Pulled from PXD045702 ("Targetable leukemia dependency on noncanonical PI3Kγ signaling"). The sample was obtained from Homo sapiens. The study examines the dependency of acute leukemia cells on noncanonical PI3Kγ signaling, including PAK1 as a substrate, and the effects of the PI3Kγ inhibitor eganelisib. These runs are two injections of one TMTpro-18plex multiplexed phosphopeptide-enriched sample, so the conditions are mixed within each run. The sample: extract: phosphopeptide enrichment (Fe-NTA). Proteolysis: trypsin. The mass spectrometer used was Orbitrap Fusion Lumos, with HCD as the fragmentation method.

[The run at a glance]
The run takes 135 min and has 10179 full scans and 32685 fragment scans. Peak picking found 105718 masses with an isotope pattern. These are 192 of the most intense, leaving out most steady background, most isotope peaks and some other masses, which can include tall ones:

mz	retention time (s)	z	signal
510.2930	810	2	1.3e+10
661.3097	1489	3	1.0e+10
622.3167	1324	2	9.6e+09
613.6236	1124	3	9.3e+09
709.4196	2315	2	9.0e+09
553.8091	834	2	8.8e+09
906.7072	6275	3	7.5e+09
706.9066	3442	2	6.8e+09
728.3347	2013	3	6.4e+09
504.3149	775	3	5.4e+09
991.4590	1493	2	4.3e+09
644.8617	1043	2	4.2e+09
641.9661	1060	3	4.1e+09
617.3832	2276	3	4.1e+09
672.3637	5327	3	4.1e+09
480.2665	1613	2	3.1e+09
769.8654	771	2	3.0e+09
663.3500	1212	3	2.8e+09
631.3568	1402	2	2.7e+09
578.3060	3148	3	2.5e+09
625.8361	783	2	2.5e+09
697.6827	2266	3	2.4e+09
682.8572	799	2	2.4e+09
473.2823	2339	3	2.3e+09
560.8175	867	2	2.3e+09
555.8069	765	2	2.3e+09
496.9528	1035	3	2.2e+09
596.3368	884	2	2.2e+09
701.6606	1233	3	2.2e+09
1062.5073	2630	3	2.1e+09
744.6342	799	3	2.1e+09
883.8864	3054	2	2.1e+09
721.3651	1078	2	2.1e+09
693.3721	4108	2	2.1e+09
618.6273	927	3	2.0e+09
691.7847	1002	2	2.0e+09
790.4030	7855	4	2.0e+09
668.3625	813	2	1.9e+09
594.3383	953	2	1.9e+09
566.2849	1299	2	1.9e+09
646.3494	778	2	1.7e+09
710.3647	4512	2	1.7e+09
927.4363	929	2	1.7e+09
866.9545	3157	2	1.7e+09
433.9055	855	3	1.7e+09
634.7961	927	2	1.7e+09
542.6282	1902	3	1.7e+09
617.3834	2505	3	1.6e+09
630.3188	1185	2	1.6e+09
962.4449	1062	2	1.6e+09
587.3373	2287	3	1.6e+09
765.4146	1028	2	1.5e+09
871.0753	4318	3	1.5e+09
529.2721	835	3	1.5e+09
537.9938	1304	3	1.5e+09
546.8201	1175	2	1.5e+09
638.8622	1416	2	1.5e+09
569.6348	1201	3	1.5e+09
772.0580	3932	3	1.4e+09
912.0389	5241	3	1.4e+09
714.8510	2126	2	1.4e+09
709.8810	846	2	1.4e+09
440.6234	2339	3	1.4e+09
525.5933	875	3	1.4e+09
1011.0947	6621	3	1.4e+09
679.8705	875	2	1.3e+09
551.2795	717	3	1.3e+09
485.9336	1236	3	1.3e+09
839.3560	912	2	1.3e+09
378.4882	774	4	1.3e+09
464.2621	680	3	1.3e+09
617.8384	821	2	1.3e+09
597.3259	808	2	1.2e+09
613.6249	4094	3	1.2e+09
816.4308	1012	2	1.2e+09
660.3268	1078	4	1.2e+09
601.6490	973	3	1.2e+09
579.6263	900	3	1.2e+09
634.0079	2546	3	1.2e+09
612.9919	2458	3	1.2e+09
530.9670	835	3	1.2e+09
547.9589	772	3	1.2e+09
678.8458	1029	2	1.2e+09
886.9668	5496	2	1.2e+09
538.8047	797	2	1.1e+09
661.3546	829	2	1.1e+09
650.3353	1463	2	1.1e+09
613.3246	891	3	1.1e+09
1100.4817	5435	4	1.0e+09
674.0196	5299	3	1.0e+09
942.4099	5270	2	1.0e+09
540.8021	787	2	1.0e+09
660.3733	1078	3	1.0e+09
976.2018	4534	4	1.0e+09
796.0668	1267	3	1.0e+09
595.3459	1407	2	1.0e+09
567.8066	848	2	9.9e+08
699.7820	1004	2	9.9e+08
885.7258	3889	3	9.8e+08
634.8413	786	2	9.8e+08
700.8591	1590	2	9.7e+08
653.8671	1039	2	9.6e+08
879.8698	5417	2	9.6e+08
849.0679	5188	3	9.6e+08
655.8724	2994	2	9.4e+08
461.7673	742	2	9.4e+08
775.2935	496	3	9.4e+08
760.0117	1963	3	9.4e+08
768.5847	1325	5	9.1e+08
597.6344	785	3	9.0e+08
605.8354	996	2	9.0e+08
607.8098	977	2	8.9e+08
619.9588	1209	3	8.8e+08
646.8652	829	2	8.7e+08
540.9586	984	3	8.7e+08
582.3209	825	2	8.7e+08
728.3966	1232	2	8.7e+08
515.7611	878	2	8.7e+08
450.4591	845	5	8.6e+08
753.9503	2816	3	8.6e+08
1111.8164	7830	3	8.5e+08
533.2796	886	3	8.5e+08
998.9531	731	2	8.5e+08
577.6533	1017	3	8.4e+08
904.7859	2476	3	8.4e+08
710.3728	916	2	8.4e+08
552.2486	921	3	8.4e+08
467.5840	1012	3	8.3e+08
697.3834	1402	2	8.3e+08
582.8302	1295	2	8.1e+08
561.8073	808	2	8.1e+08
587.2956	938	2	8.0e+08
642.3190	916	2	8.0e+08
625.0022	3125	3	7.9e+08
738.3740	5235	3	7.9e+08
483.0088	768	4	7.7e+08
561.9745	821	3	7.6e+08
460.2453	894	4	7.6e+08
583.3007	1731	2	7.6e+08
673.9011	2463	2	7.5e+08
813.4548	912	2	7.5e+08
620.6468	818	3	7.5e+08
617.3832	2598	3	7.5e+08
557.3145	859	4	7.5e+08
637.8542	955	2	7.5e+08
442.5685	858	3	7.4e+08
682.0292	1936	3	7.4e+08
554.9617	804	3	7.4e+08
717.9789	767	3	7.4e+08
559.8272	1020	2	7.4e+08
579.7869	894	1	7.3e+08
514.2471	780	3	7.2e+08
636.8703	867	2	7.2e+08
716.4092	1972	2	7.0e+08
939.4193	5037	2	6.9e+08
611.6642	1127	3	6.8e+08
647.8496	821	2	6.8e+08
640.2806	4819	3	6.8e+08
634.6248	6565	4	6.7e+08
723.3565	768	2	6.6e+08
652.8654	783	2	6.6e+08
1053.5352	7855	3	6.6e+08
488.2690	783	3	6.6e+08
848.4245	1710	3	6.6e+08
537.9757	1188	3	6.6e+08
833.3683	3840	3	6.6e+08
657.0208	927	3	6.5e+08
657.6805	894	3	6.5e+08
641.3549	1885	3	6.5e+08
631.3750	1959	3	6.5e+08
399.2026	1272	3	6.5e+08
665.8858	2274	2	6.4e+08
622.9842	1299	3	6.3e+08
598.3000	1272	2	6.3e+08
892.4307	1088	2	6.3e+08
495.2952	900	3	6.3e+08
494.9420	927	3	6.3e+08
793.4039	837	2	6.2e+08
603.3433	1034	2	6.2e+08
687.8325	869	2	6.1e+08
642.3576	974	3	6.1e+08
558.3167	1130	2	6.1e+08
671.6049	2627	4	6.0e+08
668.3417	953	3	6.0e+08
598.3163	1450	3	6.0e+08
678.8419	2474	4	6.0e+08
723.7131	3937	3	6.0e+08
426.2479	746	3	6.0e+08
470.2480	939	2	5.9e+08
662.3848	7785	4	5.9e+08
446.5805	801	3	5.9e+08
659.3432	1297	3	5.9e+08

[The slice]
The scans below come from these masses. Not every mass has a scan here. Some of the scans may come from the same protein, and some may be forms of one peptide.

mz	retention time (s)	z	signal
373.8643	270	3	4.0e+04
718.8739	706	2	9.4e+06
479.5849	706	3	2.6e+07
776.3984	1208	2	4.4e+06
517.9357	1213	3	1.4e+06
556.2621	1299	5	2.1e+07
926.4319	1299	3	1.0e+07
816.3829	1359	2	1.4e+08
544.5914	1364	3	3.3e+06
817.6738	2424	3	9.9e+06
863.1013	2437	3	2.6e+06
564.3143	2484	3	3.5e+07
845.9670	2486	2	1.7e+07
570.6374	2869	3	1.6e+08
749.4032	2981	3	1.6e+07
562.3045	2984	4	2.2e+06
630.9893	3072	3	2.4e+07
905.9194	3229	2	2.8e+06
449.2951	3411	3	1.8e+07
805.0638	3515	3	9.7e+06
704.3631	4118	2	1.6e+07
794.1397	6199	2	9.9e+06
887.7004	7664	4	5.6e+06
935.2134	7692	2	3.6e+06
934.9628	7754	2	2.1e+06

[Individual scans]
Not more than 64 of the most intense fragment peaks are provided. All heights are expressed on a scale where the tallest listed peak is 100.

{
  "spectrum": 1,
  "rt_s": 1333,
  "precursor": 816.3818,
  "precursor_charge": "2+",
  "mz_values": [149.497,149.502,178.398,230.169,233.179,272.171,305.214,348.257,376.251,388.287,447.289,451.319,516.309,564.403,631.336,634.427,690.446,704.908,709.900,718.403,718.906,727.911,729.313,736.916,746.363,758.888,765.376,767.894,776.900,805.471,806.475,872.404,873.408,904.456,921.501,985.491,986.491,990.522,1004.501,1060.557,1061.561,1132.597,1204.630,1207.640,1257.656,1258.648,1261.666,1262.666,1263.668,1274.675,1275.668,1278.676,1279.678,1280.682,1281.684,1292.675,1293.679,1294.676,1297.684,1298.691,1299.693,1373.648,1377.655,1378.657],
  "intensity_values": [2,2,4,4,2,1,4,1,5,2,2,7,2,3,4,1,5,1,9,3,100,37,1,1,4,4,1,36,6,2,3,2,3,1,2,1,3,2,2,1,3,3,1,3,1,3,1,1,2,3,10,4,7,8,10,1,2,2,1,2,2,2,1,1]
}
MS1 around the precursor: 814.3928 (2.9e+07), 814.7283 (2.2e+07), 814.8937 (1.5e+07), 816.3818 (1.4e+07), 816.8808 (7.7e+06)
Marked peaks: tag ion 305.214, a1 348.257, b1 376.251, b2 447.289, y1 451.319, b3-H3PO4 516.309, y2 564.403, b4-H3PO4 631.336, y4-H3PO4 690.446, b4 729.313, b5-H3PO4 746.363, y5-H3PO4 805.471
Proposed sequence: (tmtpro)-AAS(ph)DDGS(ph)LK(tmtpro) - probable
From: Unconventional myosin-XVIIIa (MYO18A, Q92614)

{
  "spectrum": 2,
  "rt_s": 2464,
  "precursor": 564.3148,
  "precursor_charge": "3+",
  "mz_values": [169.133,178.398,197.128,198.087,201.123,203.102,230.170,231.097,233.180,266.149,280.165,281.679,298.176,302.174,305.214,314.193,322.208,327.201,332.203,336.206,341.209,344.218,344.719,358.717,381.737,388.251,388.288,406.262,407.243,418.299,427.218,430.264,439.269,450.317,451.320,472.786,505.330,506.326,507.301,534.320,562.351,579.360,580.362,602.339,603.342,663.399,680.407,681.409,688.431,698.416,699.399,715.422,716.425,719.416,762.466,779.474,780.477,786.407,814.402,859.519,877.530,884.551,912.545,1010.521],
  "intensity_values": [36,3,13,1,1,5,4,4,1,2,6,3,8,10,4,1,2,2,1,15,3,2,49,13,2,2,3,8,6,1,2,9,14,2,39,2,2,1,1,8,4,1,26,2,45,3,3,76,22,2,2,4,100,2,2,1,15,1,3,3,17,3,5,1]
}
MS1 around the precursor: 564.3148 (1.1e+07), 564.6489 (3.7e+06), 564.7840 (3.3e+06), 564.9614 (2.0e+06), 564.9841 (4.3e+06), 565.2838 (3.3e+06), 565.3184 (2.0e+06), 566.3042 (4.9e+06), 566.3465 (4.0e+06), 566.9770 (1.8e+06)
Marked peaks: int. PV-CO 169.133, int. PV 197.128, int. VT 201.123, int. TE-CO 203.102, int. TE 231.097, int. PVT-H2O 280.165, y2-H2O++ 281.679, int. PVT 298.176, tag ion 305.214, y3-H2O++ 332.203, y3++ 341.209, y4-H2O++ 381.737, b1 406.262, int. PVTE 427.218, y5-H2O++ 430.264, y5++ 439.269, y1 451.320, a2 506.326, b2 534.320, y2-H2O 562.351, y2 580.362, b3-H3PO4 603.342, y3-H2O 663.399, y3 681.409, b4-H3PO4 716.425, y4-H2O 762.466, y4 780.477, a4 786.407, b4 814.402, y5-H2O 859.519, y5 877.530, b6-H3PO4 912.545, b6 1010.521
Proposed sequence: (tmtpro)-TQS(ph)LPVTEK(tmtpro) - confident
From: Anillin (ANLN, Q9NQW6)

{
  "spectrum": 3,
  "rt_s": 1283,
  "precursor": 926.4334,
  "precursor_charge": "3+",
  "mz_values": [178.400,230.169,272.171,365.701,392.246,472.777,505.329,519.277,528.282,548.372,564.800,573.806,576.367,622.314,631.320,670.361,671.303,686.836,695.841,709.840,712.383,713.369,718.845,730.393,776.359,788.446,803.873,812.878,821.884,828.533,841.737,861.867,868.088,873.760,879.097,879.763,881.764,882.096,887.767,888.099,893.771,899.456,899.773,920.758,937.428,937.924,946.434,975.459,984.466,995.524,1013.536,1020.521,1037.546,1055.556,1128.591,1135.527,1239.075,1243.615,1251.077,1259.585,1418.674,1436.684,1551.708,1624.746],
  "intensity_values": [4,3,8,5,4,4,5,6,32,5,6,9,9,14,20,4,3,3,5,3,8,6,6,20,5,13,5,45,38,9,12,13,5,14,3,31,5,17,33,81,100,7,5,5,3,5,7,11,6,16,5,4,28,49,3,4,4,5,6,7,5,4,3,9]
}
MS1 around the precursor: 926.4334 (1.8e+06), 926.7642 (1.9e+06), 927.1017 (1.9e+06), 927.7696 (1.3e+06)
Marked peaks: y2 272.171, y6++ 365.701, b1 392.246, b6++ 472.777, b2 505.329, y9-H2O++ 519.277, y9++ 528.282, a3 548.372, b8-H3PO4++ 564.800, b3 576.367, b9-H3PO4++ 622.314, b9++ 671.303, b10-H3PO4++ 686.836, y12-H2O++ 709.840, y6-H2O 712.383, y6-NH3 713.369, y12++ 718.845, y6 730.393, y13++ 776.359, b5 788.446, b12-H3PO4++ 812.878, b12++ 861.867, precursor-H3PO4+++ 893.771, precursor-NH3+++ 920.758, y16-H3PO4++ 946.434, b15-H3PO4++ 975.459, y9-H2O 1037.546, y9 1055.556, b8-H3PO4 1128.591, b9-H3PO4 1243.615, y12-H2O 1418.674, y12 1436.684, y13 1551.708, b12-H3PO4 1624.746
Proposed sequence: (tmtpro)-SLAPDRS(ph)DDEHDPLDNTSRPR - confident
From: Unconventional myosin-XVIIIa (MYO18A, Q92614)

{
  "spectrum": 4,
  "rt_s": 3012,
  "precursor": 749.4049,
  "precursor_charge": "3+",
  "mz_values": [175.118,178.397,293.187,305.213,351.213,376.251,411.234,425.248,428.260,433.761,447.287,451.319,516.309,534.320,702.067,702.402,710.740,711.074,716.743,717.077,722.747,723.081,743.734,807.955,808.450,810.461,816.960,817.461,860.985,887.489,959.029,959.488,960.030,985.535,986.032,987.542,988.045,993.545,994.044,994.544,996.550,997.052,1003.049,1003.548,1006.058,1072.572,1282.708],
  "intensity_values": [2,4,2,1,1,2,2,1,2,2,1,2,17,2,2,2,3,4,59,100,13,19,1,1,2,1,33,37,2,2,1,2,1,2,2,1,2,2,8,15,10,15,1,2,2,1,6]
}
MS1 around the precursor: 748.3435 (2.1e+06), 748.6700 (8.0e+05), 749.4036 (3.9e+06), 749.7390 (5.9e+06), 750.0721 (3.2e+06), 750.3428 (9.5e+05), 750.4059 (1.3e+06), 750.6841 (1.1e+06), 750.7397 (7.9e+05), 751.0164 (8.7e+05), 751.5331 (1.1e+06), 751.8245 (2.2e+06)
Marked peaks: y1 175.118, tag ion 305.213, int. PPR 351.213, b1 376.251, y4-NH3 411.234, y4 428.260, b6-H3PO4++ 433.761, b2 447.287, b3-H3PO4 516.309, precursor-H3PO4+++ 716.743, precursor-H3PO4+++ M+1 717.077, y16-H2O++ 807.955, y16-NH3++ 808.450, b14-H3PO4++ 810.461, y16++ 816.960, y16++ M+1 817.461, b15-H3PO4++ 860.985, y10 959.488, y11 1072.572, y13 1282.708
Proposed sequence: (tmtpro)-AAS(ph)PPRPLLSNASATPVGR - confident
From: Anillin (ANLN, Q9NQW6)

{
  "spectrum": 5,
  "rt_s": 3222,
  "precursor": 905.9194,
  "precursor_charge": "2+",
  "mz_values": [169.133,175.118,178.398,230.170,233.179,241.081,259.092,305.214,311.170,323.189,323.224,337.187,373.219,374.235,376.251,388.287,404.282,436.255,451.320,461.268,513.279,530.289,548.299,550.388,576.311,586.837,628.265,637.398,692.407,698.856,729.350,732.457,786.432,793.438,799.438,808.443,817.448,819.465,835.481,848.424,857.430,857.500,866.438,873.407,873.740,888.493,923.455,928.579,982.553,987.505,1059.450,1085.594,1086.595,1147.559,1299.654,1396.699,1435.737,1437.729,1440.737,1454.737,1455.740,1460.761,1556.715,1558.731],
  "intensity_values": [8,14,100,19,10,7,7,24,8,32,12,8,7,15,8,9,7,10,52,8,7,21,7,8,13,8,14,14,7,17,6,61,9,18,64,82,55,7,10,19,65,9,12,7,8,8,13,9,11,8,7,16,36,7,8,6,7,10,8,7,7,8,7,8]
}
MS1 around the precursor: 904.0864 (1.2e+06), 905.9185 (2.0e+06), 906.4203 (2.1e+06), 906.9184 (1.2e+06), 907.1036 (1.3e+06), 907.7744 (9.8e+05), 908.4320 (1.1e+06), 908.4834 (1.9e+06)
Marked peaks: tag ion 305.214, y1 451.320, b2-H3PO4 461.268, b3-H3PO4 628.265, y2 637.398, y6 1085.594
Proposed sequence: (tmtpro)-S(ph)SS(ph)PTSYWK(tmtpro) - likely; alternatively (tmtpro)-SS(ph)S(ph)PTSYWK(tmtpro) - unlikely
Localization is not certain.
From: Unconventional myosin-XVIIIa (MYO18A, Q92614), if the peptide is right

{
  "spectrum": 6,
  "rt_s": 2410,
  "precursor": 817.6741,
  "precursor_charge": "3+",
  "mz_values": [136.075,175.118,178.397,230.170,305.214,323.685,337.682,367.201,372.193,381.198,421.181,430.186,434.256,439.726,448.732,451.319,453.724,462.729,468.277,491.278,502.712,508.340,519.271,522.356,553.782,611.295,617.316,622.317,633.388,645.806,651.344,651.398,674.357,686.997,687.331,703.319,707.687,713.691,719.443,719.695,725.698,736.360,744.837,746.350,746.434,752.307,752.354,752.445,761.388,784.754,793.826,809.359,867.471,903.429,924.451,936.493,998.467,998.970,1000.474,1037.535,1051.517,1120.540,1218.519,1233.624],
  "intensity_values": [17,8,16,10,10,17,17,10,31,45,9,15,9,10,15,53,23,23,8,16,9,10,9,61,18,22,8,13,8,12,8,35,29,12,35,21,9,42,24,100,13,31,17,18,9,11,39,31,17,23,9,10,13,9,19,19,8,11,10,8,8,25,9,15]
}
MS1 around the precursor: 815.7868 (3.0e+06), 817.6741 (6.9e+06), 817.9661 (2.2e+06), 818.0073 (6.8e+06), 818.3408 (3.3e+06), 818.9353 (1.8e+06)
Marked peaks: Imm-Y 136.075, tag ion 305.214, b3-H3PO4++ 337.682, b4-H3PO4++ 381.198, b4-H2O++ 421.181, b4++ 430.186, y1 451.319, b5-H3PO4++ 462.729, b1 468.277, b5-H2O++ 502.712, b6-H3PO4++ 519.271, y2 522.356, y3-H2O 633.388, y3 651.398, b3-H3PO4 674.357, y4 752.445, b4-H3PO4 761.388, y5 867.471, b5-H3PO4 924.451, y6-H3PO4 936.493, b6-H3PO4 1037.535, y7-H3PO4 1051.517, y8-H3PO4 1218.519
Proposed sequence: (tmtpro)-YS(ph)HSYLS(ph)DS(ph)DTEAK(tmtpro) - probable; alternatively (tmtpro)-YSHS(ph)YLS(ph)DS(ph)DTEAK(tmtpro) - unlikely
Localization is not certain.
From: Unconventional myosin-XVIIIa (MYO18A, Q92614)

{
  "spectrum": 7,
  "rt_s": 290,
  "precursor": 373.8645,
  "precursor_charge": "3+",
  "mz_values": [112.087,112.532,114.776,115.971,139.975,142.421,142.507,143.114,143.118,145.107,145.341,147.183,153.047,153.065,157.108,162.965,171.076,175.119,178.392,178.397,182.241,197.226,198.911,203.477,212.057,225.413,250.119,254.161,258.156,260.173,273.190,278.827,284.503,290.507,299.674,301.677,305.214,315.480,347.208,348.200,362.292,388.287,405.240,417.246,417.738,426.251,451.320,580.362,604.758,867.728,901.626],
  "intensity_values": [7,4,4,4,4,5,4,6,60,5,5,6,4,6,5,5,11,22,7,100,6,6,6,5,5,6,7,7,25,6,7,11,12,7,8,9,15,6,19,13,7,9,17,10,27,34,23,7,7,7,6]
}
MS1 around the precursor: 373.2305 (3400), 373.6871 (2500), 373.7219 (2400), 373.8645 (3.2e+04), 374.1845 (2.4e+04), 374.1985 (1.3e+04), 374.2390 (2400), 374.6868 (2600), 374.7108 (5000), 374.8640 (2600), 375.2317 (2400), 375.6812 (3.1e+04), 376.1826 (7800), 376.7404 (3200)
Marked peaks: no assignments
Proposed sequence: unassigned

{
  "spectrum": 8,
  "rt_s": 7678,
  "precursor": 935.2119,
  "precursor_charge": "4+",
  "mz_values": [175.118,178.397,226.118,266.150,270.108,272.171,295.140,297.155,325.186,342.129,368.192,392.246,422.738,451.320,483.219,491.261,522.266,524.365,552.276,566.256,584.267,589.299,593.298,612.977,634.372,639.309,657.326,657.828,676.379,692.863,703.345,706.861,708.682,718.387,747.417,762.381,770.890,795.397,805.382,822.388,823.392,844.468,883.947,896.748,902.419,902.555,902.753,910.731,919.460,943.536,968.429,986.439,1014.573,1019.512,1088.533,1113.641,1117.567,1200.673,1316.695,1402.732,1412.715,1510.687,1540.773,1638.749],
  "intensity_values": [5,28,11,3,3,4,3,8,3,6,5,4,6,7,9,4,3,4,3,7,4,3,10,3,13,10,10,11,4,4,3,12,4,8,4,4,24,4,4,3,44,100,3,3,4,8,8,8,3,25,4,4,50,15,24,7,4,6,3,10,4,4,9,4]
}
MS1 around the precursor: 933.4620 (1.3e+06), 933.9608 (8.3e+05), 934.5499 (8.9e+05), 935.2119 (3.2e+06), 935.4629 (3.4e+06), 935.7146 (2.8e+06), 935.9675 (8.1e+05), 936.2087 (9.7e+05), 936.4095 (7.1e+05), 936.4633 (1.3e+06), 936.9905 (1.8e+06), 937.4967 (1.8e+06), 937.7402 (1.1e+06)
Marked peaks: y1 175.118, int. PQ 226.118, int. PQA 297.155, int. PQV 325.186, int. PQAA 368.192, b1 392.246, y8++ 422.738, int. PQAAD 483.219, b2 552.276, int. PQAADT 584.267, b3 639.309, y6 676.379, y14-H2O++ 692.863, y7 747.417, a5 795.397, b5-H2O 805.382, b5 823.392, y8 844.468, y9 943.536, y10 1014.573, b7 1019.512, b8-H3PO4 1088.533, y11 1113.641, y12 1200.673, y14 1402.732, b11-H3PO4 1412.715, b11 1510.687, b12-H3PO4 1540.773, b12 1638.749
Proposed sequence: (tmtpro)-SC(cam)SPSPVS(ph)PQVQPQAADTISDSVAVPASLLGMR at M+1 - probable
From: Anillin (ANLN, Q9NQW6)

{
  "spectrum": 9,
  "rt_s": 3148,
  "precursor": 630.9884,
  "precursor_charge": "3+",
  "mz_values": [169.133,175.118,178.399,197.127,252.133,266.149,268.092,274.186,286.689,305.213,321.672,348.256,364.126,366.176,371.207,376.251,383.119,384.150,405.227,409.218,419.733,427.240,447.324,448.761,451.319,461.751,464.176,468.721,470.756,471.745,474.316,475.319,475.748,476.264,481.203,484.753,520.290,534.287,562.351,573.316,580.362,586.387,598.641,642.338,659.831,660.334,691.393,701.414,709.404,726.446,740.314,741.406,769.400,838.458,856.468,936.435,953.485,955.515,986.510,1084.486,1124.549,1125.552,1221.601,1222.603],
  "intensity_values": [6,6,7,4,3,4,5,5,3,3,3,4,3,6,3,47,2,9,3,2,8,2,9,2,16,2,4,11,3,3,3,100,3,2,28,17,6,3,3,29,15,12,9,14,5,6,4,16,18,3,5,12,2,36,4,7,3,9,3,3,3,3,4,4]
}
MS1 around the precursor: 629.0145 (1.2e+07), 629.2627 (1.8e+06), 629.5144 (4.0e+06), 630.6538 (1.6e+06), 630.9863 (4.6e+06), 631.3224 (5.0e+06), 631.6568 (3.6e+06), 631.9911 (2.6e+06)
Marked peaks: int. VP-CO 169.133, y1 175.118, int. VP 197.127, int. PPG 252.133, y2 274.186, tag ion 305.213, y6-H3PO4++ 321.672, a1 348.256, int. PVS(ph) 364.126, int. PPGN 366.176, y7-H3PO4++ 371.207, b1 376.251, int. PGND 384.150, y3 405.227, y8-H3PO4++ 419.733, a2 447.324, y8++ 468.721, b2 475.319, y4 476.264, int. PPGND 481.203, y5 573.316, y6-H3PO4 642.338, y13-H3PO4++ 659.831, y13-H3PO4++ M+1 660.334, b5 726.446, y6 740.314, y7-H3PO4 741.406, y8-H3PO4 838.458, y8 936.435, y9-H3PO4 953.485, b7 955.515, y11-H3PO4 1124.549, y11-H3PO4 M+1 1125.552, y12-H3PO4 1221.601, y12-H3PO4 M+1 1222.603
Proposed sequence: (tmtpro)-AVPPGNDPVS(ph)PAMVR - confident
From: Ubiquitin carboxyl-terminal hydrolase 19 (USP19, O94966)

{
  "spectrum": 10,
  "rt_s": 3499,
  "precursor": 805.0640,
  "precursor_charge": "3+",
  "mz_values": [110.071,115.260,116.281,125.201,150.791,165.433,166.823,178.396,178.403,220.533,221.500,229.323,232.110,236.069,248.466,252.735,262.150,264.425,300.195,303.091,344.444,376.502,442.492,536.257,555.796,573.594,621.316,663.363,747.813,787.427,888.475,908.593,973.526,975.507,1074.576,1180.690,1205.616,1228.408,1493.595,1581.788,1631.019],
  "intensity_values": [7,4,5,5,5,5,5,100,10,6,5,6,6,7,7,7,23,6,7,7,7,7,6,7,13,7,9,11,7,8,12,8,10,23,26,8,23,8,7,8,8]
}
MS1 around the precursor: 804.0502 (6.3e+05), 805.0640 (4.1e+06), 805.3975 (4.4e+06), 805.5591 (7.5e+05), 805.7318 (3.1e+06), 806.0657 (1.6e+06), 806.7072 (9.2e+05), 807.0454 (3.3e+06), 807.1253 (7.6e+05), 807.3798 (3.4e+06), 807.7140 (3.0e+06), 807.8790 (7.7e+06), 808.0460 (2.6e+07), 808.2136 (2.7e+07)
Marked peaks: Imm-H 110.071, y2 262.150, b8-H3PO4++ 555.796, b9-H3PO4++ 621.316, b4-H3PO4 663.363, y7 787.427, y8 888.475, b7-H3PO4 973.526, y9 975.507, y10 1074.576, y11 1205.616
Proposed sequence: (tmtpro)-S(ph)TSTPNVHMVSTTLPVDSR - unlikely; alternatively (tmtpro)-STST(ph)PNVHMVSTTLPVDSR - unlikely; alternatively (tmtpro)-STS(ph)TPNVHMVSTTLPVDSR - unlikely; alternatively (tmtpro)-ST(ph)STPNVHMVSTTLPVDSR - unlikely
Localization is not certain.
From: RAF proto-oncogene serine/threonine-protein kinase (RAF1, P04049)

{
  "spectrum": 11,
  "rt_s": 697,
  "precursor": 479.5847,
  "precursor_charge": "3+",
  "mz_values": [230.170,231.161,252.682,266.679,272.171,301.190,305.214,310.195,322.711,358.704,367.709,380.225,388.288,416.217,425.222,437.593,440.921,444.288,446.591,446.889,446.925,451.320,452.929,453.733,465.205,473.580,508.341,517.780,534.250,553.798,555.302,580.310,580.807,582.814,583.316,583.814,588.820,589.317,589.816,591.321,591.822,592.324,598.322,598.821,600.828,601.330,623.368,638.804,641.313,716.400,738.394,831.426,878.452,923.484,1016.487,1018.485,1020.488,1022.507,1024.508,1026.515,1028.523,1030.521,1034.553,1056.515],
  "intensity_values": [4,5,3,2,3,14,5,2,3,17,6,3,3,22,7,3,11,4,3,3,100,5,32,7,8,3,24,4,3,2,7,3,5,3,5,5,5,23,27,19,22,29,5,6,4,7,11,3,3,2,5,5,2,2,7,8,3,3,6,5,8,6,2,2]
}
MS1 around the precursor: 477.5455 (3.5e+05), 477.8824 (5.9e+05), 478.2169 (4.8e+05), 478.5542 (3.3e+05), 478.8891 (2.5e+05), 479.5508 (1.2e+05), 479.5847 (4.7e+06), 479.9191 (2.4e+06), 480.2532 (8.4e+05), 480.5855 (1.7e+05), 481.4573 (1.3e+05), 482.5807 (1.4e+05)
Marked peaks: b1++ 231.161, b2++ 266.679, b3-H3PO4++ 301.190, tag ion 305.214, b4-H3PO4++ 358.704, b5-H3PO4++ 416.217, precursor-H3PO4+++ 446.925, y1 451.320, b5++ 465.205, precursor-H2O+++ 473.580, y2 508.341, y3 623.368, b4-H3PO4 716.400, y4 738.394, b5-H3PO4 831.426, y6-H3PO4 878.452
Proposed sequence: (tmtpro)-RAS(ph)DDGK(tmtpro) - confident
From: RAF proto-oncogene serine/threonine-protein kinase (RAF1, P04049)

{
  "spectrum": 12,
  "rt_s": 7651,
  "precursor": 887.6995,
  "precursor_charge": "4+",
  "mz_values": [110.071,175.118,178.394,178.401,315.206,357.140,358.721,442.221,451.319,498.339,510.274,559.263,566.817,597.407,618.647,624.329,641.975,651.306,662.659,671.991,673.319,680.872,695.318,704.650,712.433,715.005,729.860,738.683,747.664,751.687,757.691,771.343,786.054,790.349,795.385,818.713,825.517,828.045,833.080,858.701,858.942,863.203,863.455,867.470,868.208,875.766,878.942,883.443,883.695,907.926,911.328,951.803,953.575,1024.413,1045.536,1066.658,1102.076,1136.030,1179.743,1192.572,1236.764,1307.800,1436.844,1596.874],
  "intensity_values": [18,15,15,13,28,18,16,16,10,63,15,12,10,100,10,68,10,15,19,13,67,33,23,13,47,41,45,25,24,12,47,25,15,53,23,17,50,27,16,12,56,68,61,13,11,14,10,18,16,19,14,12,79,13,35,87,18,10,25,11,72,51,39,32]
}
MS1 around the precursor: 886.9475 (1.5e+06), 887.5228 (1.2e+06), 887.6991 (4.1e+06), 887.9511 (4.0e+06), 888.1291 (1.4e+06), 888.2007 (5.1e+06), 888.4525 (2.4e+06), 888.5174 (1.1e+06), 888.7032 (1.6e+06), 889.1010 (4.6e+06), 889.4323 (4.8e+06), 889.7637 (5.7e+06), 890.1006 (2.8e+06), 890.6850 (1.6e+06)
Marked peaks: Imm-H 110.071, y1 175.118, b3-H3PO4++ 315.206, int. PSGD 357.140, b4-H3PO4++ 358.721, b5-H2O++ 442.221, y4 498.339, b7-H3PO4++ 510.274, b7++ 559.263, b8-H3PO4++ 566.817, y5 597.407, b9-H3PO4++ 624.329, b15+++ 651.306, b9++ 673.319, b10-H3PO4++ 680.872, b16+++ 704.650, y6 712.433, b10++ 729.860, b17+++ 747.664, b18+++ 771.343, b19+++ 790.349, y7 825.517, b20+++ 828.045, b14-H3PO4++ 858.942, precursor-H3PO4++++ 863.203, precursor-H3PO4++++ M+1 863.455, y15++ 867.470, precursor-NH3++++ 883.443, precursor-NH3++++ M+1 883.695, b14++ 907.926, y8 953.575, y19++ 1045.536, y9 1066.658, y20++ 1102.076, b19-H3PO4++ 1136.030, y10 1179.743, b20-H3PO4++ 1192.572, y11 1236.764, y12 1307.800, y13 1436.844, y14 1596.874
Proposed sequence: (tmtpro)-RVS(ph)SSSELDLPSGDHC(cam)EAGLLQLDVPLLR - probable; alternatively (tmtpro)-RVSS(ph)SSELDLPSGDHC(cam)EAGLLQLDVPLLR - unlikely
Localization is not certain.
From: Unconventional myosin-XVIIIa (MYO18A, Q92614)

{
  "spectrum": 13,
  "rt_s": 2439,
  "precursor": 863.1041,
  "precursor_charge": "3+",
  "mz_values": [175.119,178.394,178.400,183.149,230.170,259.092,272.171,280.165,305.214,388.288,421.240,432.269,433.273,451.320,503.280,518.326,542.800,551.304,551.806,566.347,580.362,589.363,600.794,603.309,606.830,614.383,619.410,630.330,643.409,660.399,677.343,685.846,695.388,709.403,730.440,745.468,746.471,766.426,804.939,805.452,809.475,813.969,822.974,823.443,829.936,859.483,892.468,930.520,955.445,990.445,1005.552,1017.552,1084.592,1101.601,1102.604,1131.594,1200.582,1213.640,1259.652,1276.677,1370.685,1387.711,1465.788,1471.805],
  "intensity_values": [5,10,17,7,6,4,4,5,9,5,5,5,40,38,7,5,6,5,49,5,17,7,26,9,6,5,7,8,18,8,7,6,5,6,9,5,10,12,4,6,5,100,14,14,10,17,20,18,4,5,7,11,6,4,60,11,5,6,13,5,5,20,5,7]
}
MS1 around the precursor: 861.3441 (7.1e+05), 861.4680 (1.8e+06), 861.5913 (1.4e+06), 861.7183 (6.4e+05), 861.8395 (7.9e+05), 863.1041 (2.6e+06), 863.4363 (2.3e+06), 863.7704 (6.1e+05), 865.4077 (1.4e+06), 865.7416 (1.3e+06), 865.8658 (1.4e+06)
Marked peaks: int. EE 259.092, tag ion 305.214, b1 433.273, y1 451.320, y7-H3PO4++ 503.280, y8-H3PO4++ 551.806, y2 580.362, y8++ 600.794, b3 643.409, y3 709.403, b4 730.440, y4 766.426, y5 823.443, b5 859.483, y6-H3PO4 892.468, b6 930.520, y6 990.445, y7-H3PO4 1005.552, b7 1017.552, y8-H3PO4 1102.604, b8 1131.594, y8 1200.582, b9 1259.652, b10-NH3 1370.685, b10 1387.711
Proposed sequence: (tmtpro)-QPLSEASNQQPLS(ph)GGEEK(tmtpro) - confident
From: Anillin (ANLN, Q9NQW6)

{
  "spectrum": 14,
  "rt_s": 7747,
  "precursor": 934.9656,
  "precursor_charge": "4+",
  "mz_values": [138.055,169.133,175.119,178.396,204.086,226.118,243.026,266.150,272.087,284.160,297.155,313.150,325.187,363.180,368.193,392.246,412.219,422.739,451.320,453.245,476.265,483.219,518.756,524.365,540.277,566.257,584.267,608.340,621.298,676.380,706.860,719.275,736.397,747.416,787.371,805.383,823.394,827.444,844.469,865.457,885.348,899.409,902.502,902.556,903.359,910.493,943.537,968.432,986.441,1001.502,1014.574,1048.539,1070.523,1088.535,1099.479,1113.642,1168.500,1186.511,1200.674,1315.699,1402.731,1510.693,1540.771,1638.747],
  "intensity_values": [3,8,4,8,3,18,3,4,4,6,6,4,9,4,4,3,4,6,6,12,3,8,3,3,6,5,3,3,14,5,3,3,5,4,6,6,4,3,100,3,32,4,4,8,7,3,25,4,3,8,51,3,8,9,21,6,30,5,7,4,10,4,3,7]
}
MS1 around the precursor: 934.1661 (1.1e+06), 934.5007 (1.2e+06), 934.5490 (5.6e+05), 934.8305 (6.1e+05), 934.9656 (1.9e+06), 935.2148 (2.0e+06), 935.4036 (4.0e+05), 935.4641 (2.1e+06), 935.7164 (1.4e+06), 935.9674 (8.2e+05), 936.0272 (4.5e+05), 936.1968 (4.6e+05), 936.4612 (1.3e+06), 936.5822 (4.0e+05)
Marked peaks: y1 175.119, int. PQ 226.118, int. SPV-H2O 266.150, int. SPV 284.160, int. PQA 297.155, int. SPQ 313.150, int. PQV 325.187, y3 363.180, int. PQAA 368.193, b1 392.246, int. VSPQ 412.219, y8++ 422.739, int. PQVQ 453.245, y4 476.265, int. PQAAD 483.219, int. PQAADT 584.267, int. PVSPQV 608.340, b3-H3PO4 621.298, y6 676.380, b3 719.275, y7 747.416, b5-H3PO4 805.383, y8-NH3 827.444, y8 844.469, b5-H2O 885.348, b5 903.359, y9 943.537, y10 1014.574, b8-H3PO4 1088.535, b7 1099.479, y11 1113.642, b8-H2O 1168.500, b8 1186.511, y12 1200.674, y13 1315.699, y14 1402.731, b11 1510.693, b12-H3PO4 1540.771, b12 1638.747
Proposed sequence: (tmtpro)-SC(cam)S(ph)PSPVSPQVQPQAADTISDSVAVPASLLGMR - confident
From: Anillin (ANLN, Q9NQW6)

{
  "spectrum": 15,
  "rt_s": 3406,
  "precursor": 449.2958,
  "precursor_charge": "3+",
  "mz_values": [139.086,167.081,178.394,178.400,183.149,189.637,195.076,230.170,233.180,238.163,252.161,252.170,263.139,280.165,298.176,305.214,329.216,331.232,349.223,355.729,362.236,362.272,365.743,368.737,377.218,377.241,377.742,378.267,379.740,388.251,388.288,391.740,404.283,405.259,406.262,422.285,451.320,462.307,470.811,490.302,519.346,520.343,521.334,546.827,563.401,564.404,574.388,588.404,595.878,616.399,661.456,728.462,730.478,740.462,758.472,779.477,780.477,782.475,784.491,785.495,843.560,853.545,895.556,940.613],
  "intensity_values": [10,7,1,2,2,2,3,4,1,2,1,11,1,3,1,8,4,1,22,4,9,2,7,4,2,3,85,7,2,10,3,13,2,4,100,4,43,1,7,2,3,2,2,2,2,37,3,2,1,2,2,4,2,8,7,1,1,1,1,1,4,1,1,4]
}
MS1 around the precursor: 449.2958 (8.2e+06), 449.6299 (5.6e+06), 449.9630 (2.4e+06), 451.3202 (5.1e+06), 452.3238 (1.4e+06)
Marked peaks: int. S(-h2o)P-CO 139.086, int. S(-h2o)P 167.081, int. PIS(-h2o) 280.165, tag ion 305.214, y3++ 331.232, y4++ 365.743, int. PIS(-h2o)P 377.218, a1 378.267, b1 406.262, y5++ 422.285, y1 451.320, y6++ 470.811, int. PIS(-h2o)PL 490.302, y2 564.404, a3 588.404, b3 616.399, y3 661.456, y4 730.478, b5 782.475, y5 843.560, b6 895.556, y6 940.613
Proposed sequence: (tmtpro)-TPIS(-h2o)PLK(tmtpro) - probable; alternatively (tmtpro)-TPLS(-h2o)PLK(tmtpro) - unlikely
The sequence fits with Ile and with Leu.
From: Anillin (ANLN, Q9NQW6) (or a close relative)

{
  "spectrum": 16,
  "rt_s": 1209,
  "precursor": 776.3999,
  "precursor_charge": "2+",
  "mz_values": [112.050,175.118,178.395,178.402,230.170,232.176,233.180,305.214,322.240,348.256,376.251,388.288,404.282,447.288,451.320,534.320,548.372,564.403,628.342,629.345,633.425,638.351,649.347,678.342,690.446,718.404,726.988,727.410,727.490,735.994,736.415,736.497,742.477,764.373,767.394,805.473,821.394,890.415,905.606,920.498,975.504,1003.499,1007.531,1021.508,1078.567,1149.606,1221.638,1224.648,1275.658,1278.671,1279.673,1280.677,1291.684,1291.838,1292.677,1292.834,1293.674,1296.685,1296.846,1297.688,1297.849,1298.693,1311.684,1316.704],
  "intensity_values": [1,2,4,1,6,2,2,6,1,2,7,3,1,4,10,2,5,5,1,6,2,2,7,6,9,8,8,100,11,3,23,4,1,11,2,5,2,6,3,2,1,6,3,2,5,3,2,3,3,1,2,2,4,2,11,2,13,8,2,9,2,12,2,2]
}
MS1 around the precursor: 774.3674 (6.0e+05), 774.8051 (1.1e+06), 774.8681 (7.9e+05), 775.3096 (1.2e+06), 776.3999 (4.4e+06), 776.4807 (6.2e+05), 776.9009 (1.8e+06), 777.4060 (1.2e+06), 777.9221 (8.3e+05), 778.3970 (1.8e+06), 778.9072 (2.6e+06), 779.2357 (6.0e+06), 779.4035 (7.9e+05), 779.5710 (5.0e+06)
Compared with scan 1, this peptide measures about 79.96 Da lighter. Recurring here: that scan's b1, b2, y1 and y2. Shifted by that mass: that scan's b4 to 649.347.
Marked peaks: tag ion 305.214, a1 348.256, b1 376.251, b2 447.288, y1 451.320, b3 534.320, y2 564.403, y3-H3PO4 633.425, b4 649.347, y4-H3PO4 690.446, precursor-H3PO4++ 727.410, b5 764.373, precursor-H2O++ 767.394, y5-H3PO4 805.473, b6 821.394, b7-H3PO4 890.415, y6-H3PO4 920.498, b8-H3PO4 1003.499, y7-H3PO4 1007.531, y8-H3PO4 1078.567
Proposed sequence: (tmtpro)-AASDDGS(ph)LK(tmtpro) - confident
From: Unconventional myosin-XVIIIa (MYO18A, Q92614)

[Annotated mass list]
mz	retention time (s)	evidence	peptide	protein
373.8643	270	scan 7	not assigned	-
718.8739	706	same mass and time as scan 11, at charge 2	(tmtpro)-RAS(ph)DDGK(tmtpro)	RAF1
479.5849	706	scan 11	(tmtpro)-RAS(ph)DDGK(tmtpro)	RAF1
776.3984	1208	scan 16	(tmtpro)-AASDDGS(ph)LK(tmtpro)	MYO18A
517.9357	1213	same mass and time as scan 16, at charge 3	(tmtpro)-AASDDGS(ph)LK(tmtpro)	MYO18A
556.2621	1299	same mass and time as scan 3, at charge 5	(tmtpro)-SLAPDRS(ph)DDEHDPLDNTSRPR	MYO18A
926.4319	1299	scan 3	(tmtpro)-SLAPDRS(ph)DDEHDPLDNTSRPR	MYO18A
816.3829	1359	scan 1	(tmtpro)-AAS(ph)DDGS(ph)LK(tmtpro)	MYO18A
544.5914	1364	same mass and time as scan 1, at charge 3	(tmtpro)-AAS(ph)DDGS(ph)LK(tmtpro)	MYO18A
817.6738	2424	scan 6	(tmtpro)-YS(ph)HSYLS(ph)DS(ph)DTEAK(tmtpro) (site uncertain)	MYO18A
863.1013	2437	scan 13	(tmtpro)-QPLSEASNQQPLS(ph)GGEEK(tmtpro)	ANLN
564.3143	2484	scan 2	(tmtpro)-TQS(ph)LPVTEK(tmtpro)	ANLN
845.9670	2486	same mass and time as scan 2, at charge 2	(tmtpro)-TQS(ph)LPVTEK(tmtpro)	ANLN
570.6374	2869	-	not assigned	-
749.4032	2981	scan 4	(tmtpro)-AAS(ph)PPRPLLSNASATPVGR	ANLN
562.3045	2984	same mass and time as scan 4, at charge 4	(tmtpro)-AAS(ph)PPRPLLSNASATPVGR	ANLN
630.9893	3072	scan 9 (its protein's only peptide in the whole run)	(tmtpro)-AVPPGNDPVS(ph)PAMVR	USP19 (rests on one peptide)
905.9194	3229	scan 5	(tmtpro)-S(ph)SS(ph)PTSYWK(tmtpro) (uncertain)	MYO18A, if the peptide is right
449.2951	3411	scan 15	(tmtpro)-TPIS(-h2o)PLK(tmtpro)	ANLN (or a close relative)
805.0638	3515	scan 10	(tmtpro)-S(ph)TSTPNVHMVSTTLPVDSR (site uncertain)	RAF1
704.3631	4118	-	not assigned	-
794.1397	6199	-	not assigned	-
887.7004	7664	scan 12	(tmtpro)-RVS(ph)SSSELDLPSGDHC(cam)EAGLLQLDVPLLR (site uncertain)	MYO18A
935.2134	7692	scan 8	(tmtpro)-SC(cam)SPSPVS(ph)PQVQPQAADTISDSVAVPASLLGMR at M+1	ANLN
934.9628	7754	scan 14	(tmtpro)-SC(cam)S(ph)PSPVSPQVQPQAADTISDSVAVPASLLGMR	ANLN

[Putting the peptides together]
- Scans 1, 3, 6, 12 and 16: 4 peptides of Unconventional myosin-XVIIIa (MYO18A, Q92614). These scans cover residues 1065-1093, 1996-2004 and 2014-2048 of its 2054 residues. Scan 5 may belong here too.
- Scans 2, 4, 8, 13, 14 and 15: 5 peptides of Anillin (ANLN, Q9NQW6). These scans cover residues 42-59, 95-127, 180-198, 320-326 and 483-491 of its 1124 residues. 1 of the peptides could also come from a close relative.
- Scans 10 and 11: 2 peptides of RAF proto-oncogene serine/threonine-protein kinase (RAF1, P04049). These scans cover residues 41-47 and 257-275 of its 648 residues.